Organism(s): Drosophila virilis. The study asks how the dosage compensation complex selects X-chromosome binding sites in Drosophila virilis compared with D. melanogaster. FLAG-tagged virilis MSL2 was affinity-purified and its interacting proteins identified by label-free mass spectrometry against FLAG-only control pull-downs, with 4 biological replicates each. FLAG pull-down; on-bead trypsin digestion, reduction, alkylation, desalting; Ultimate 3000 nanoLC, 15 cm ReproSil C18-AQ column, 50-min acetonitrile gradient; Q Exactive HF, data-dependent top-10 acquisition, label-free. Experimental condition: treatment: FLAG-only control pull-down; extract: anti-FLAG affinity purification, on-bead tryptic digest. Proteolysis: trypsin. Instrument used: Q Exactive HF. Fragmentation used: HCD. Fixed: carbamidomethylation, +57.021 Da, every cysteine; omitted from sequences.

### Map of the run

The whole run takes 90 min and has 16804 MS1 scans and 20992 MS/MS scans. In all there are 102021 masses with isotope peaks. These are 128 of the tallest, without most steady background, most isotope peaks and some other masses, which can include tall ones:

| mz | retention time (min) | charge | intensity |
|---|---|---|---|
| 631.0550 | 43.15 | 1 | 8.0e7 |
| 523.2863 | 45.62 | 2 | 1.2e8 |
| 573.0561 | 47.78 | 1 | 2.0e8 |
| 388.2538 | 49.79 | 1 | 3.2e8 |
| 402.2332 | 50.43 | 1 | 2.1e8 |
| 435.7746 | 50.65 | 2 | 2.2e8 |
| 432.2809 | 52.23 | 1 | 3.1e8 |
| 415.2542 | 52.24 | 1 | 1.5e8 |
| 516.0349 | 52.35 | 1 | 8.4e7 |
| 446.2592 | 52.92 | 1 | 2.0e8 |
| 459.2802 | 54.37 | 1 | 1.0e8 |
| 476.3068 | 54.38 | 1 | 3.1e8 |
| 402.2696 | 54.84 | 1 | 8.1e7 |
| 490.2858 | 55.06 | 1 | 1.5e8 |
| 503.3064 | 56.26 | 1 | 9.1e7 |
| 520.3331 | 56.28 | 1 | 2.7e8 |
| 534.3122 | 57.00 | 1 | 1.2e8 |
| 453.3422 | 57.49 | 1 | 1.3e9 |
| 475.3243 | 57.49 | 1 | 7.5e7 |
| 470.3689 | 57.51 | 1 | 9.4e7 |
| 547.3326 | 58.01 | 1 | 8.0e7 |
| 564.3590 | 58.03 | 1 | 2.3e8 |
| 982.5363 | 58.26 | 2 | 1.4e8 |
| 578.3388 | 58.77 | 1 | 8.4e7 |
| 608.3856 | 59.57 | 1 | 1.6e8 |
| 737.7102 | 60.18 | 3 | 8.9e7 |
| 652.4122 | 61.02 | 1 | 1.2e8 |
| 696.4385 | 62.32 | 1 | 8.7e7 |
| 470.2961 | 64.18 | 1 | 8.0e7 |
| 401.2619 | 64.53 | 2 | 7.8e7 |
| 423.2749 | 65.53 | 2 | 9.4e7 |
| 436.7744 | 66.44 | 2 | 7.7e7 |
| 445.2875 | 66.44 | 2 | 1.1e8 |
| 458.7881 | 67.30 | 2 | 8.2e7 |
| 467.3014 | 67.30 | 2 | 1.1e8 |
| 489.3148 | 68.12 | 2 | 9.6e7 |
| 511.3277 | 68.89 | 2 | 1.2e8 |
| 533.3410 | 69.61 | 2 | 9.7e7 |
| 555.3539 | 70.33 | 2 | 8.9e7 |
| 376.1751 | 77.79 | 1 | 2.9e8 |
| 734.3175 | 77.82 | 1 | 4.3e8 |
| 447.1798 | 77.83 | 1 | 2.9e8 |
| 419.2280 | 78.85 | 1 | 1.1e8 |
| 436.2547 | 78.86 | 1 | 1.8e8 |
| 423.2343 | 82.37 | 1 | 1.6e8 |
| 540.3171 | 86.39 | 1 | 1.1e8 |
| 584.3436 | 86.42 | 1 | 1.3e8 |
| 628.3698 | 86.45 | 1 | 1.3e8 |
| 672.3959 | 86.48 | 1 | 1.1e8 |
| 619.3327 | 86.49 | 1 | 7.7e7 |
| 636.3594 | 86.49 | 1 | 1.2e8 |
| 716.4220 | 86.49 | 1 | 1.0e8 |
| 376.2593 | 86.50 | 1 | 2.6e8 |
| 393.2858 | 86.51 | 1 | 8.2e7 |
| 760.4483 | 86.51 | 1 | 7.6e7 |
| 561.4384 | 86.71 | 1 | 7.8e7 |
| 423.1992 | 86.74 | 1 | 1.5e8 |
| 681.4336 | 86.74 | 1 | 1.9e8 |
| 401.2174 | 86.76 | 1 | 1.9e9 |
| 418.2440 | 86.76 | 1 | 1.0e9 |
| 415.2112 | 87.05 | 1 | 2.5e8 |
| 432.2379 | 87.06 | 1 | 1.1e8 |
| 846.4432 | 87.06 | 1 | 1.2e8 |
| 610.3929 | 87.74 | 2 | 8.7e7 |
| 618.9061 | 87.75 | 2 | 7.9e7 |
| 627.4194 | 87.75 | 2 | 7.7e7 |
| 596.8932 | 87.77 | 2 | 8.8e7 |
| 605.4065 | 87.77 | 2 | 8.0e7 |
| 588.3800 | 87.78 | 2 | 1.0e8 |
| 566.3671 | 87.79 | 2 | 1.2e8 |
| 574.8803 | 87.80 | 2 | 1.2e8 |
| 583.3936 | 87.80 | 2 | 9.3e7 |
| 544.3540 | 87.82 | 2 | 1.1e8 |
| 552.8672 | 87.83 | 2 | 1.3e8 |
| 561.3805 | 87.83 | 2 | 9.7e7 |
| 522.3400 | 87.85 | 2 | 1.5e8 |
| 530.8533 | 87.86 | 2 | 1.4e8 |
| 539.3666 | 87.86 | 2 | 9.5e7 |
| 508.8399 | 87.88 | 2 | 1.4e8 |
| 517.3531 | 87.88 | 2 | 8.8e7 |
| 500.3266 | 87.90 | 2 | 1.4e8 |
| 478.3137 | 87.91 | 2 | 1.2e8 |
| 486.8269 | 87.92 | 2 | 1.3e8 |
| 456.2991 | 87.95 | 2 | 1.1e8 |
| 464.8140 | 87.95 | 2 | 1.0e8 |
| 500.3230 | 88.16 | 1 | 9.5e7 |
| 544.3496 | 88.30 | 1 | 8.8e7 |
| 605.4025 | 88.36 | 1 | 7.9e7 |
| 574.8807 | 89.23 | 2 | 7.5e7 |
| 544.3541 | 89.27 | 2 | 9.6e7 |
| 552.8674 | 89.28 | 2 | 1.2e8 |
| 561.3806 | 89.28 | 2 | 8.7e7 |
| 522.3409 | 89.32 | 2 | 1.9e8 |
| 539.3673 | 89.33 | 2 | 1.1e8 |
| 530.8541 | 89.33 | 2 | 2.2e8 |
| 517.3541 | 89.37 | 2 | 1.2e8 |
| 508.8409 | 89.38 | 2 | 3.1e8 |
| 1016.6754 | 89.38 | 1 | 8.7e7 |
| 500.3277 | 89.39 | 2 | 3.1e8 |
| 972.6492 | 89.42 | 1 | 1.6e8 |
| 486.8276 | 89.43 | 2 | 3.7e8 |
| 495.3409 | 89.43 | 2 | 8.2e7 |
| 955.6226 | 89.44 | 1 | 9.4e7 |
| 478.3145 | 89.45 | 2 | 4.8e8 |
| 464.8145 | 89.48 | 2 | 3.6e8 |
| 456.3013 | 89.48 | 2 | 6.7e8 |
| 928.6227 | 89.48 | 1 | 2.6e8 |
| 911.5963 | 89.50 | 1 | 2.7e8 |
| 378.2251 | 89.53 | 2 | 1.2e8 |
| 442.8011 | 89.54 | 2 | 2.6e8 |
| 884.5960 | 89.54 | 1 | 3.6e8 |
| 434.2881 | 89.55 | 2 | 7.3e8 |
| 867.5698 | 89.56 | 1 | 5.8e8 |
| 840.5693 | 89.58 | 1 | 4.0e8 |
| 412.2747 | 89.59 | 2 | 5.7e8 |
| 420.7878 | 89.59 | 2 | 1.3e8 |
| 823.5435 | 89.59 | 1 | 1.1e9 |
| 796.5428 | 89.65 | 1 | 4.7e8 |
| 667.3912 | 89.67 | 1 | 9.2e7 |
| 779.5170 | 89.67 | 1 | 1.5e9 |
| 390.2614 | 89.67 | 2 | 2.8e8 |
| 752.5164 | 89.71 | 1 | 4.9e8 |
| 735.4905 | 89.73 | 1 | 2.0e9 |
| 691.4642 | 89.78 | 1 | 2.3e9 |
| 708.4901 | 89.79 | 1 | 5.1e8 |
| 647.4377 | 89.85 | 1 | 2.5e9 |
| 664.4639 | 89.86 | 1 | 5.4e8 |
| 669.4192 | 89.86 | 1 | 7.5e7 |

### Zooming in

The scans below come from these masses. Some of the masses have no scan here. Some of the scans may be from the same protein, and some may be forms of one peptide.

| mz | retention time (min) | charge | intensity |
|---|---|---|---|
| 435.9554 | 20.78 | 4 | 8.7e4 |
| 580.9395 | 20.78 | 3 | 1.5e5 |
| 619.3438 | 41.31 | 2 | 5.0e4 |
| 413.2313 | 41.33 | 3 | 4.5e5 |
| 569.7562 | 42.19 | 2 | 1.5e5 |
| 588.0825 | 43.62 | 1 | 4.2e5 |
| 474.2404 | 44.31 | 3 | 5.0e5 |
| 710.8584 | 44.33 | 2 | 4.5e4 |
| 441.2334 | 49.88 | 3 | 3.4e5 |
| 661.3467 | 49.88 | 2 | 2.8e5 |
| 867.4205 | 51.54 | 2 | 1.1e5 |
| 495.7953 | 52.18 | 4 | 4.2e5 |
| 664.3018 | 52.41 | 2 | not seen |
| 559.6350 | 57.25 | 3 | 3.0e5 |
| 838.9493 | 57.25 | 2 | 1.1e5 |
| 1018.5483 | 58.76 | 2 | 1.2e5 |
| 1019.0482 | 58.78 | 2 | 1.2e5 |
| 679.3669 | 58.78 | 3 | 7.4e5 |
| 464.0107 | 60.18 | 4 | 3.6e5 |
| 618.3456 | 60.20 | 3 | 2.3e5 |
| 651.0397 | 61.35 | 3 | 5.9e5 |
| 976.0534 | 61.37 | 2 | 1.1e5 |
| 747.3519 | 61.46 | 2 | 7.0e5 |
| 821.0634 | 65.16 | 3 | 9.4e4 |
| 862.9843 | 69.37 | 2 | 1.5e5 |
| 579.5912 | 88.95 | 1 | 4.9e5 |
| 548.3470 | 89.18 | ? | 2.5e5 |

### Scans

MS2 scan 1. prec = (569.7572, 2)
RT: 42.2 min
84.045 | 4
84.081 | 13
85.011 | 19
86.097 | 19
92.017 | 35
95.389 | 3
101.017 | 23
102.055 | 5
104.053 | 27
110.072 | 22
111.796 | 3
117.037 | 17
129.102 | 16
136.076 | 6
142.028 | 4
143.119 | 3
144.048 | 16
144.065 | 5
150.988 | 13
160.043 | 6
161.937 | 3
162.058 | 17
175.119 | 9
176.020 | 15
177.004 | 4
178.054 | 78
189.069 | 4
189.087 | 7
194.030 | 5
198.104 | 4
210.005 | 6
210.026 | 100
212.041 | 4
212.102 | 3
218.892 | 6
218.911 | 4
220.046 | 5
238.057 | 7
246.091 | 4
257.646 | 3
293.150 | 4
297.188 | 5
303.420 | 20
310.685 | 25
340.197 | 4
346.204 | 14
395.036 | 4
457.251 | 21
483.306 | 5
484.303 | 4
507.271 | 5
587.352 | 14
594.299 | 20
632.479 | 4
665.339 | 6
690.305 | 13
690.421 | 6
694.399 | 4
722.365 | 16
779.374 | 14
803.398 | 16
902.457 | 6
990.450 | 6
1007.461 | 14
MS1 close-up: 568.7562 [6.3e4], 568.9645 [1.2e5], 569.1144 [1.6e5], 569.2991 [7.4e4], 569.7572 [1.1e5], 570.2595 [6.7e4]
Interpretation: MGGNGGASFGQR (confidence 0.99)
What each peak is:
mz,ion
84.045,immonium Q-17
104.053,immonium M
175.119,y(1)
189.069,b(2)
246.091,b(3)
507.271,y(4)
594.299,y(5)
665.339,y(6)
722.365,y(7)
779.374,y(8)
990.450,y(11)-17
1007.461,y(11)

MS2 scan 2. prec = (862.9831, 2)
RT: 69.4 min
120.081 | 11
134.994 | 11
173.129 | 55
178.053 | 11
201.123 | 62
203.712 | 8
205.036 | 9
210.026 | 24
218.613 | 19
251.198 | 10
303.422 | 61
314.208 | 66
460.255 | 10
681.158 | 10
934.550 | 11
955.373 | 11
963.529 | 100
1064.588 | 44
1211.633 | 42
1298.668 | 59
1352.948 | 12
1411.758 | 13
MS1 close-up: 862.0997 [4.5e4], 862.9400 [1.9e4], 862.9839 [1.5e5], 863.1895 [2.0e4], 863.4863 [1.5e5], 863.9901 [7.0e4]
Interpretation: SLLLSFTPNYTLVTR (confidence 0.90)
What each peak is:
mz,ion
120.081,immonium F
173.129,a(2)
201.123,b(2)
314.208,b(3)
963.529,y(8)
1064.588,y(9)
1211.633,y(10)
1298.668,y(11)
1411.758,y(12)

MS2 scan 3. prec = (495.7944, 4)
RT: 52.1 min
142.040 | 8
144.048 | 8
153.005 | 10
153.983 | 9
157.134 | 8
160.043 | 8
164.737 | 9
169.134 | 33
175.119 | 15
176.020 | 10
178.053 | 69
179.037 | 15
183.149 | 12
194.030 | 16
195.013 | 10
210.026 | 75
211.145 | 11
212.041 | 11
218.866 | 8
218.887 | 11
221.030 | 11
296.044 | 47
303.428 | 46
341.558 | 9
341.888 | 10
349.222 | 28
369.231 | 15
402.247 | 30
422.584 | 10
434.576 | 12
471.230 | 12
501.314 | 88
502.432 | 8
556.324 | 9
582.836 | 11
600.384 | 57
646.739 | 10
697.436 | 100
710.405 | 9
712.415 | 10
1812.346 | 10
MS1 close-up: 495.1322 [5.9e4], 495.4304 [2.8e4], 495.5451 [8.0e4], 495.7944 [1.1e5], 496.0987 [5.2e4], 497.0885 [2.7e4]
Interpretation: ARDQIKKPLMTPVVNLR with an M+1 precursor (confidence 0.90)
What each peak is:
mz,ion
175.119,y(1)
349.222,y(6)(2+)
402.247,y(3)
471.230,b(4)
501.314,y(4)
582.836,b(10)-17(2+)
600.384,y(5)
697.436,y(6)
712.415,b(6)

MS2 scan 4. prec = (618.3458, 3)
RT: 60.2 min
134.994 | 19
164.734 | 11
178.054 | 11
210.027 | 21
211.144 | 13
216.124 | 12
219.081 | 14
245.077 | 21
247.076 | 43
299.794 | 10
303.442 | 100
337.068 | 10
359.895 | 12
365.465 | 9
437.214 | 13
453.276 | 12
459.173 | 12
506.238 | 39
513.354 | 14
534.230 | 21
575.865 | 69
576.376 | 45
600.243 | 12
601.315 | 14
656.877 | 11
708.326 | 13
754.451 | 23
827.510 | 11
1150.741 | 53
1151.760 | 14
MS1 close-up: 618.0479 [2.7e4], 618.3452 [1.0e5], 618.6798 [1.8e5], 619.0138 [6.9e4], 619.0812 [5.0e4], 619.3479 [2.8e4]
Interpretation: MDVDELPLLEGKPIKR (confidence 0.90)
What each peak is:
mz,ion
219.081,a(2)
247.076,b(2)
453.276,internal ELPL
459.173,internal DVDE
513.354,y(4)
575.865,y(10)(2+)
754.451,y(13)(2+)
827.510,y(7)
1150.741,y(10)

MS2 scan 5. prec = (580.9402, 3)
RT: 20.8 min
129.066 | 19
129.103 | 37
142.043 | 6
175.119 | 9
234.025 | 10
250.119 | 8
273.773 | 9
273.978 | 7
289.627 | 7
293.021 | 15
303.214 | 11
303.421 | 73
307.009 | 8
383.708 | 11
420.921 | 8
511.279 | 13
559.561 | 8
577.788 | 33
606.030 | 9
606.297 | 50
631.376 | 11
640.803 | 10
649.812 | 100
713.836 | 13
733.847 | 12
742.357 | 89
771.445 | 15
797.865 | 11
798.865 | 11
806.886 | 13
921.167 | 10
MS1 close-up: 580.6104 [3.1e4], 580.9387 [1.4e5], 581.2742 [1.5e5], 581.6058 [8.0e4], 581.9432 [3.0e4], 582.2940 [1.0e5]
Interpretation: GAEGQSGGTTESRPHGGR (confidence 0.90)
What each peak is:
mz,ion
129.066,b(2)
175.119,y(1)
383.708,y(7)(2+)
577.788,y(11)(2+)
606.297,y(12)(2+)
640.803,y(13)-18(2+)
649.812,y(13)(2+)
713.836,y(14)(2+)
733.847,y(15)-17(2+)
742.357,y(15)(2+)
797.865,y(16)-18(2+)
806.886,y(16)(2+)

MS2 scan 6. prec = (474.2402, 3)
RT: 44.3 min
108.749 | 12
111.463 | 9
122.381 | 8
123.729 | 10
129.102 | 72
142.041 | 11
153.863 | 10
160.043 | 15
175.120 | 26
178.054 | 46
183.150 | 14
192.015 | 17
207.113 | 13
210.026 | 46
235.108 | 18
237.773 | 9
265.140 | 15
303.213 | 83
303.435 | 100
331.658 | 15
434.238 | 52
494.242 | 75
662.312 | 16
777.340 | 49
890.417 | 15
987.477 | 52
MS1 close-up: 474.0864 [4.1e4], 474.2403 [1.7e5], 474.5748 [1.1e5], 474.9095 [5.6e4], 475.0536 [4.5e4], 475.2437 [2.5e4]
Interpretation: KSFAPLDDEDKR (confidence 0.99)
What each peak is:
mz,ion
175.120,y(1)
207.113,internal SF-28
235.108,internal SF
265.140,y(4)-18(2+)
303.213,y(2)
331.658,y(5)(2+)
434.238,b(4)
494.242,y(8)(2+)
662.312,y(5)
777.340,y(6)
890.417,y(7)
987.477,y(8)

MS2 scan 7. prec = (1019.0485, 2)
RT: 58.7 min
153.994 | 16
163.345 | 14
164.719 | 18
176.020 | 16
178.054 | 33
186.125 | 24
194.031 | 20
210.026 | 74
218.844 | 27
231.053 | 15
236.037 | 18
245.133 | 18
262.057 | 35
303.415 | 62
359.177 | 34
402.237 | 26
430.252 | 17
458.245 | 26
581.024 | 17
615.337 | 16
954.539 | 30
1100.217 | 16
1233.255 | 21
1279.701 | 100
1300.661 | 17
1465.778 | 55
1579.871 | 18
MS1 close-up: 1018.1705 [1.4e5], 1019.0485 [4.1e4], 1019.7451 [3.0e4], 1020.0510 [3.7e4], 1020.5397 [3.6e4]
Interpretation: IMNVIGEPIDERGPIPSAK with an M+1 precursor (confidence 0.90)
What each peak is:
mz,ion
245.133,b(2)
359.177,b(3)
402.237,y(4)
430.252,a(4)
458.245,b(4)
954.539,y(9)
1279.701,y(12)
1465.778,y(14)

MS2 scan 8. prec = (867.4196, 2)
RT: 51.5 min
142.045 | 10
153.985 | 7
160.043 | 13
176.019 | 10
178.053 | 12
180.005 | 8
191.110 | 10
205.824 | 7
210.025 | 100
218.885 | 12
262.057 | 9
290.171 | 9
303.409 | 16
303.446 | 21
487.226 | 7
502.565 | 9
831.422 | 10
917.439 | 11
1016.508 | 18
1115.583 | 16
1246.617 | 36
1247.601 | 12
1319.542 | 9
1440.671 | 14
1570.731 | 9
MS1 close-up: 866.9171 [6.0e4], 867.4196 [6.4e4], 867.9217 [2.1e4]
Interpretation: TGNDVMVNAGSNSTPLR with an M+1 precursor (confidence 0.90)
What each peak is:
mz,ion
831.422,y(8)
1016.508,y(10)
1115.583,y(11)
1246.617,y(12)

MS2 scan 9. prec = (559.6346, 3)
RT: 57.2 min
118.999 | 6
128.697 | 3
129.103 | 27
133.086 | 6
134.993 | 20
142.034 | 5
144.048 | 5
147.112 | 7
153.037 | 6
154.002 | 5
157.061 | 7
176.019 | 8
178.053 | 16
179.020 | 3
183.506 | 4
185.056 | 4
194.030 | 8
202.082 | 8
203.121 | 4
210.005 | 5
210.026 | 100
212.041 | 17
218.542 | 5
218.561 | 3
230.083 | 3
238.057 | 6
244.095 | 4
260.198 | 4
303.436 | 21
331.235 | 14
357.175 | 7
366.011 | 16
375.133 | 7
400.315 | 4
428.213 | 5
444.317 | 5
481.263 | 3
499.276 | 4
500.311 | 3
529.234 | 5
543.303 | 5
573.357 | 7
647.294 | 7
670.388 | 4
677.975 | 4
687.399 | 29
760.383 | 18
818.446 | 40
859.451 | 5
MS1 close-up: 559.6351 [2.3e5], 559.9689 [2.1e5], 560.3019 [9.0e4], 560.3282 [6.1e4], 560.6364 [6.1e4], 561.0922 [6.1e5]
Interpretation: SNTDKTLVMNELALK (confidence 0.99)
What each peak is:
mz,ion
129.103,y(1)-18
147.112,y(1)
185.056,b(2)-17
202.082,b(2)
260.198,y(2)
331.235,y(3)
357.175,internal NEL
375.133,internal MNE
428.213,internal NELA
444.317,y(4)
529.234,b(5)-17
573.357,y(5)
647.294,b(6)
670.388,y(6)-17
687.399,y(6)
760.383,b(7)
818.446,y(7)
859.451,b(8)

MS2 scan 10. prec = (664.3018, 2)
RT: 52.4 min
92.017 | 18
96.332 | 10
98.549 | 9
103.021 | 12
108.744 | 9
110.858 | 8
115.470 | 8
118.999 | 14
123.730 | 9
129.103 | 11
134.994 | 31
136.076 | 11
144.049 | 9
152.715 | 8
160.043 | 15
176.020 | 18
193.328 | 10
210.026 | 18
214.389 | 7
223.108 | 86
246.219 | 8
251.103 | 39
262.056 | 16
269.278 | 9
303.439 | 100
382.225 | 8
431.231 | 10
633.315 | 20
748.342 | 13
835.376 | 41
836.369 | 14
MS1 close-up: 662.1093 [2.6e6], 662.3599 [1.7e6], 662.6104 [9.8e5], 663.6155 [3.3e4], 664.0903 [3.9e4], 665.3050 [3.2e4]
Interpretation: SYELSDAMAQGR (confidence 0.90)
What each peak is:
mz,ion
136.076,immonium Y
223.108,a(2)
251.103,b(2)
633.315,y(6)
748.342,y(7)
835.376,y(8)

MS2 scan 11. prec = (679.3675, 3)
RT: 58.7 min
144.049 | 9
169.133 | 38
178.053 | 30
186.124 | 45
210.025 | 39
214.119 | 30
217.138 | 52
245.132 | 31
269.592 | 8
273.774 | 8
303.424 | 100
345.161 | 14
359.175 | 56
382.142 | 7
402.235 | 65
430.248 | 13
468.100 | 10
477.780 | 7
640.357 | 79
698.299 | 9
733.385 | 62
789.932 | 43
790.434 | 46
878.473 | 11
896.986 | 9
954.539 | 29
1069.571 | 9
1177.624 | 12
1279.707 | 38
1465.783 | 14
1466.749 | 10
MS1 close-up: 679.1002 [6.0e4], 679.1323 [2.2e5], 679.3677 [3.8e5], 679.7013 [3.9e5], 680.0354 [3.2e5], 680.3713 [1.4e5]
Interpretation: IMNVIGEPIDERGPIPSAK (confidence 0.90)
What each peak is:
mz,ion
186.124,internal NV-28
214.119,internal NV
217.138,a(2)
245.132,b(2)
345.161,internal MNV
359.175,b(3)
402.235,y(4)
477.780,y(9)(2+)
640.357,y(12)(2+)
733.385,y(14)(2+)
789.932,y(15)(2+)
790.434,y(15)(2+) iso1
954.539,y(9)
1069.571,y(10)
1279.707,y(12)
1465.783,y(14)

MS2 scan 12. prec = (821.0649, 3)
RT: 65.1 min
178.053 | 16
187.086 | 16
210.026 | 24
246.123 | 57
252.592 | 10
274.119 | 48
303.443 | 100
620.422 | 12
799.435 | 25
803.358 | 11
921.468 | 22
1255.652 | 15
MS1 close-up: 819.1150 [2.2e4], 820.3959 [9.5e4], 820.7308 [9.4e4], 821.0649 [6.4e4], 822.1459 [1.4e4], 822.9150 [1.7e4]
Interpretation: SWSEETAAAEAAVEDLPNVGEKR with an M+2 precursor (confidence 0.60)
What each peak is:
mz,ion
246.123,a(2)
274.119,b(2)
799.435,y(7)
1255.652,y(11)

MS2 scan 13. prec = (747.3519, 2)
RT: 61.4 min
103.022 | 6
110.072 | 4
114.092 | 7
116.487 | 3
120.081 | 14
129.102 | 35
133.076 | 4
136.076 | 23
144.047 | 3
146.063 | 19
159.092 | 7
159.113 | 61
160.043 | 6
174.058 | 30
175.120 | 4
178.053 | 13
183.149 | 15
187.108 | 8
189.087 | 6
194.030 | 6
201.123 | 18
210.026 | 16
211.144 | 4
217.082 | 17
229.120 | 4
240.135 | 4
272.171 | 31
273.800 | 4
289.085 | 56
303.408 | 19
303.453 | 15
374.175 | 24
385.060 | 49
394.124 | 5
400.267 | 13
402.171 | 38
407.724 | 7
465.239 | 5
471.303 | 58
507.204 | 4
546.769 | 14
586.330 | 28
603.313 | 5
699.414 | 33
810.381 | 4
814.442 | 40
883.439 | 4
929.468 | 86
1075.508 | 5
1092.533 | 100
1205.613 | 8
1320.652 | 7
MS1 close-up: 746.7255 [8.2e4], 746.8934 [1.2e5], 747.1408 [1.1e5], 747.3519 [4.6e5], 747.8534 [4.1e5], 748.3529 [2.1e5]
Interpretation: [Acetyl]-MDLYDDIDAKPR (confidence 0.99)
What each peak is:
mz,ion
136.076,immonium Y
146.063,a(1)
174.058,b(1)
175.120,y(1)
201.123,internal DL-28
229.120,internal DL
272.171,y(2)
289.085,b(2)
374.175,a(3)
394.124,internal YDD
400.267,y(3)
402.171,b(3)
407.724,y(7)(2+)
465.239,y(8)(2+)
471.303,y(4)
546.769,y(9)(2+)
586.330,y(5)
603.313,y(10)(2+)
699.414,y(6)
814.442,y(7)
929.468,y(8)
1075.508,y(9)-17
1092.533,y(9)
1205.613,y(10)
1320.652,y(11)

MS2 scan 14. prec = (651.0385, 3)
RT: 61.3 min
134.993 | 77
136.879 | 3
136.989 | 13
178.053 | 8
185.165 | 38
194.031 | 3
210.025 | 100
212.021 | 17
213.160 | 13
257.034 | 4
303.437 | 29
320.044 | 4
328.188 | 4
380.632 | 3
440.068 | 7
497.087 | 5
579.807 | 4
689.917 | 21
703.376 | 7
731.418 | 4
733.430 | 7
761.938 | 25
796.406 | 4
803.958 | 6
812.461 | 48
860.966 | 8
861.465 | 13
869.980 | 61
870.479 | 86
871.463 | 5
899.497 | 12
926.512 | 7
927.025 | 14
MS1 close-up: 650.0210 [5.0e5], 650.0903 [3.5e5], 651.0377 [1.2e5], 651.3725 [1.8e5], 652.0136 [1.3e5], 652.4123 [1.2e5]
Interpretation: VLDTGSPIRIPVGAETLGR (confidence 0.99)
What each peak is:
mz,ion
185.165,a(2)
213.160,b(2)
328.188,b(3)
689.917,y(13)(2+)
703.376,y(7)
733.430,y(14)(2+)
761.938,y(15)(2+)
812.461,y(16)(2+)
860.966,y(17)-18(2+)
861.465,y(17)-17(2+)
869.980,y(17)(2+)
870.479,y(17)(2+) iso1
899.497,y(9)
926.512,y(18)(2+)

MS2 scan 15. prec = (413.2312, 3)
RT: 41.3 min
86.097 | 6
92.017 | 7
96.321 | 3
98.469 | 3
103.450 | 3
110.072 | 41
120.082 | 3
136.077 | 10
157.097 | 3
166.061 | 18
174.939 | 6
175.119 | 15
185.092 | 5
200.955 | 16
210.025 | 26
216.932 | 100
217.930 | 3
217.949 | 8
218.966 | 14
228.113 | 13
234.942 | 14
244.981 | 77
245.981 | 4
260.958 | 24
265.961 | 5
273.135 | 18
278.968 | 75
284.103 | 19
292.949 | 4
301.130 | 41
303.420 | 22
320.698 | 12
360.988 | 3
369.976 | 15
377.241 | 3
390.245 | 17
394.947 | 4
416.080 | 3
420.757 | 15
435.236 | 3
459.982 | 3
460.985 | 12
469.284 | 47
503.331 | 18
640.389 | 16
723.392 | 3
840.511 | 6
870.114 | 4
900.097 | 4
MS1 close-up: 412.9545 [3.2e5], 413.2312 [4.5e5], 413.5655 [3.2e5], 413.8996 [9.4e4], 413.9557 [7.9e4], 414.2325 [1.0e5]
Interpretation: YHPSLHLSKR (confidence 0.99)
What each peak is:
mz,ion
86.097,immonium L/I
110.072,immonium H
136.077,immonium Y
175.119,y(1)
273.135,a(2)
301.130,b(2)
320.698,y(5)(2+)
377.241,y(6)(2+)
390.245,y(3)
420.757,y(7)(2+)
435.236,internal HPSL
469.284,y(8)(2+)
503.331,y(4)
640.389,y(5)
840.511,y(7)

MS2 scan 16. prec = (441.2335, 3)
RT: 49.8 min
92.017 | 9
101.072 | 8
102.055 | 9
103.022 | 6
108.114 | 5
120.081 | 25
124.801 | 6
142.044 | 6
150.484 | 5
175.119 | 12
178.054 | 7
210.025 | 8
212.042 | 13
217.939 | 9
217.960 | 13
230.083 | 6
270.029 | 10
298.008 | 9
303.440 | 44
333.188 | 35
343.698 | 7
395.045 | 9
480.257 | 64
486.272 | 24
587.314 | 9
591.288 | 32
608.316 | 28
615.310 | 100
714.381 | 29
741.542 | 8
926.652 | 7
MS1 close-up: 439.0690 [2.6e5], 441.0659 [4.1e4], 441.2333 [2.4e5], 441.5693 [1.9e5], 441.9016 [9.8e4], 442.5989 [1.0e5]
Interpretation: TRIDEVQFGTR (confidence 0.99)
What each peak is:
mz,ion
101.072,immonium Q
102.055,immonium E
120.081,immonium F
175.119,y(1)
333.188,y(3)
480.257,y(4)
486.272,b(4)
587.314,a(5)
591.288,y(5)-17
608.316,y(5)
615.310,b(5)
714.381,b(6)

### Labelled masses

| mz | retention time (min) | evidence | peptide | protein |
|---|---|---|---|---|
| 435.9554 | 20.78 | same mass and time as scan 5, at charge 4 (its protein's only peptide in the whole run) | GAEGQSGGTTESRPHGGR | La-related protein 1 (B4LYK3) (rests on one peptide) |
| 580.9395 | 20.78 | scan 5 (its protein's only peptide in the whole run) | GAEGQSGGTTESRPHGGR | La-related protein 1 (B4LYK3) (rests on one peptide) |
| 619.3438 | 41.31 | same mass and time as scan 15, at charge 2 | YHPSLHLSKR | SAM-dependent MTase RsmB/NOP-type domain-containing protein (B4MDU5) |
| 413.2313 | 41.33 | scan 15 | YHPSLHLSKR | SAM-dependent MTase RsmB/NOP-type domain-containing protein (B4MDU5) |
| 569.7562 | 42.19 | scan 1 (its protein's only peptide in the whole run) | MGGNGGASFGQR | Uncharacterized protein, isoform A (B4M0T4) (rests on one peptide) |
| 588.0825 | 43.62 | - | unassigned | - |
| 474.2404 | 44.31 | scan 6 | KSFAPLDDEDKR | SAM-dependent MTase RsmB/NOP-type domain-containing protein (B4MDU5) |
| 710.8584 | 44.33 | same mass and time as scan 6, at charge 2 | KSFAPLDDEDKR | SAM-dependent MTase RsmB/NOP-type domain-containing protein (B4MDU5) |
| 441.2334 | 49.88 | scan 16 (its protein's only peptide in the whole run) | TRIDEVQFGTR | Paired amphipathic helix protein Sin3a (B4LL09) (rests on one peptide) |
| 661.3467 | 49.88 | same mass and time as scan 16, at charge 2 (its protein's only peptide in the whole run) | TRIDEVQFGTR | Paired amphipathic helix protein Sin3a (B4LL09) (rests on one peptide) |
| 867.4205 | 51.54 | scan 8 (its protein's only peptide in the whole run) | TGNDVMVNAGSNSTPLR with an M+1 precursor | Uncharacterized protein (B4LN96) (rests on one peptide) |
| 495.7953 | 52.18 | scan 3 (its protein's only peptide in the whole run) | ARDQIKKPLMTPVVNLR with an M+1 precursor | Splicing factor 45 (B4LQR0) (rests on one peptide) |
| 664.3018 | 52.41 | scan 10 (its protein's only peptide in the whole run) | SYELSDAMAQGR | Uncharacterized protein (B4M9A7) (rests on one peptide) |
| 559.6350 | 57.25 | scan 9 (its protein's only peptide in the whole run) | SNTDKTLVMNELALK | Uncharacterized protein (B4LN96) (rests on one peptide) |
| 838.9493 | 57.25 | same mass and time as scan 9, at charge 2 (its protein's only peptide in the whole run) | SNTDKTLVMNELALK | Uncharacterized protein (B4LN96) (rests on one peptide) |
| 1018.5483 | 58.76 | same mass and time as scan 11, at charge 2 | IMNVIGEPIDERGPIPSAK | ATP synthase subunit beta (D0Z794) |
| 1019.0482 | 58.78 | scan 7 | IMNVIGEPIDERGPIPSAK with an M+1 precursor | ATP synthase subunit beta (D0Z794) |
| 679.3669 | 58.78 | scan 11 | IMNVIGEPIDERGPIPSAK | ATP synthase subunit beta (D0Z794) |
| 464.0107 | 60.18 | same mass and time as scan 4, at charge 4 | MDVDELPLLEGKPIKR | SAM-dependent MTase RsmB/NOP-type domain-containing protein (B4MDU5) |
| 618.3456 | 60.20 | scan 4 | MDVDELPLLEGKPIKR | SAM-dependent MTase RsmB/NOP-type domain-containing protein (B4MDU5) |
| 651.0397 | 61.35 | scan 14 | VLDTGSPIRIPVGAETLGR | ATP synthase subunit beta (D0Z794) |
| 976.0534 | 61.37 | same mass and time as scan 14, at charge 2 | VLDTGSPIRIPVGAETLGR | ATP synthase subunit beta (D0Z794) |
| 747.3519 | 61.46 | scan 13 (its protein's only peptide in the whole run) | [Acetyl]-MDLYDDIDAKPR | Splicing factor 45 (B4LQR0) (rests on one peptide) |
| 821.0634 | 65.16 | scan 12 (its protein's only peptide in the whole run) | SWSEETAAAEAAVEDLPNVGEKR with an M+2 precursor (uncertain) | La-related protein 1 (B4LYK3), if the peptide is right (rests on one peptide) |
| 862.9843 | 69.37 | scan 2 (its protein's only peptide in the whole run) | SLLLSFTPNYTLVTR | Uncharacterized protein, isoform D (A0A0Q9WDU0) (rests on one peptide) |
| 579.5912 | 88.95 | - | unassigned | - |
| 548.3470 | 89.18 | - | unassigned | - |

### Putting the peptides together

- Scans 3 and 13: 2 peptides of Splicing factor 45 (Dvir\GJ13092, B4LQR0). These scans cover residues 1-12 and 42-58 of its 432 residues.
- Scans 4, 6 and 15: 3 peptides of SAM-dependent MTase RsmB/NOP-type domain-containing protein (Dvir\GJ18081, B4MDU5). These scans cover residues 30-41, 605-614 and 796-811 of its 840 residues.
- Scans 7, 11 and 14: 2 peptides of ATP synthase subunit beta (DVIR88_6g0010, D0Z794). These scans cover residues 123-160 of its 526 residues.
- Scans 8 and 9: 2 peptides of Uncharacterized protein (Dvir\GJ21059, B4LN96). These scans cover residues 320-334 and 354-370 of its 444 residues.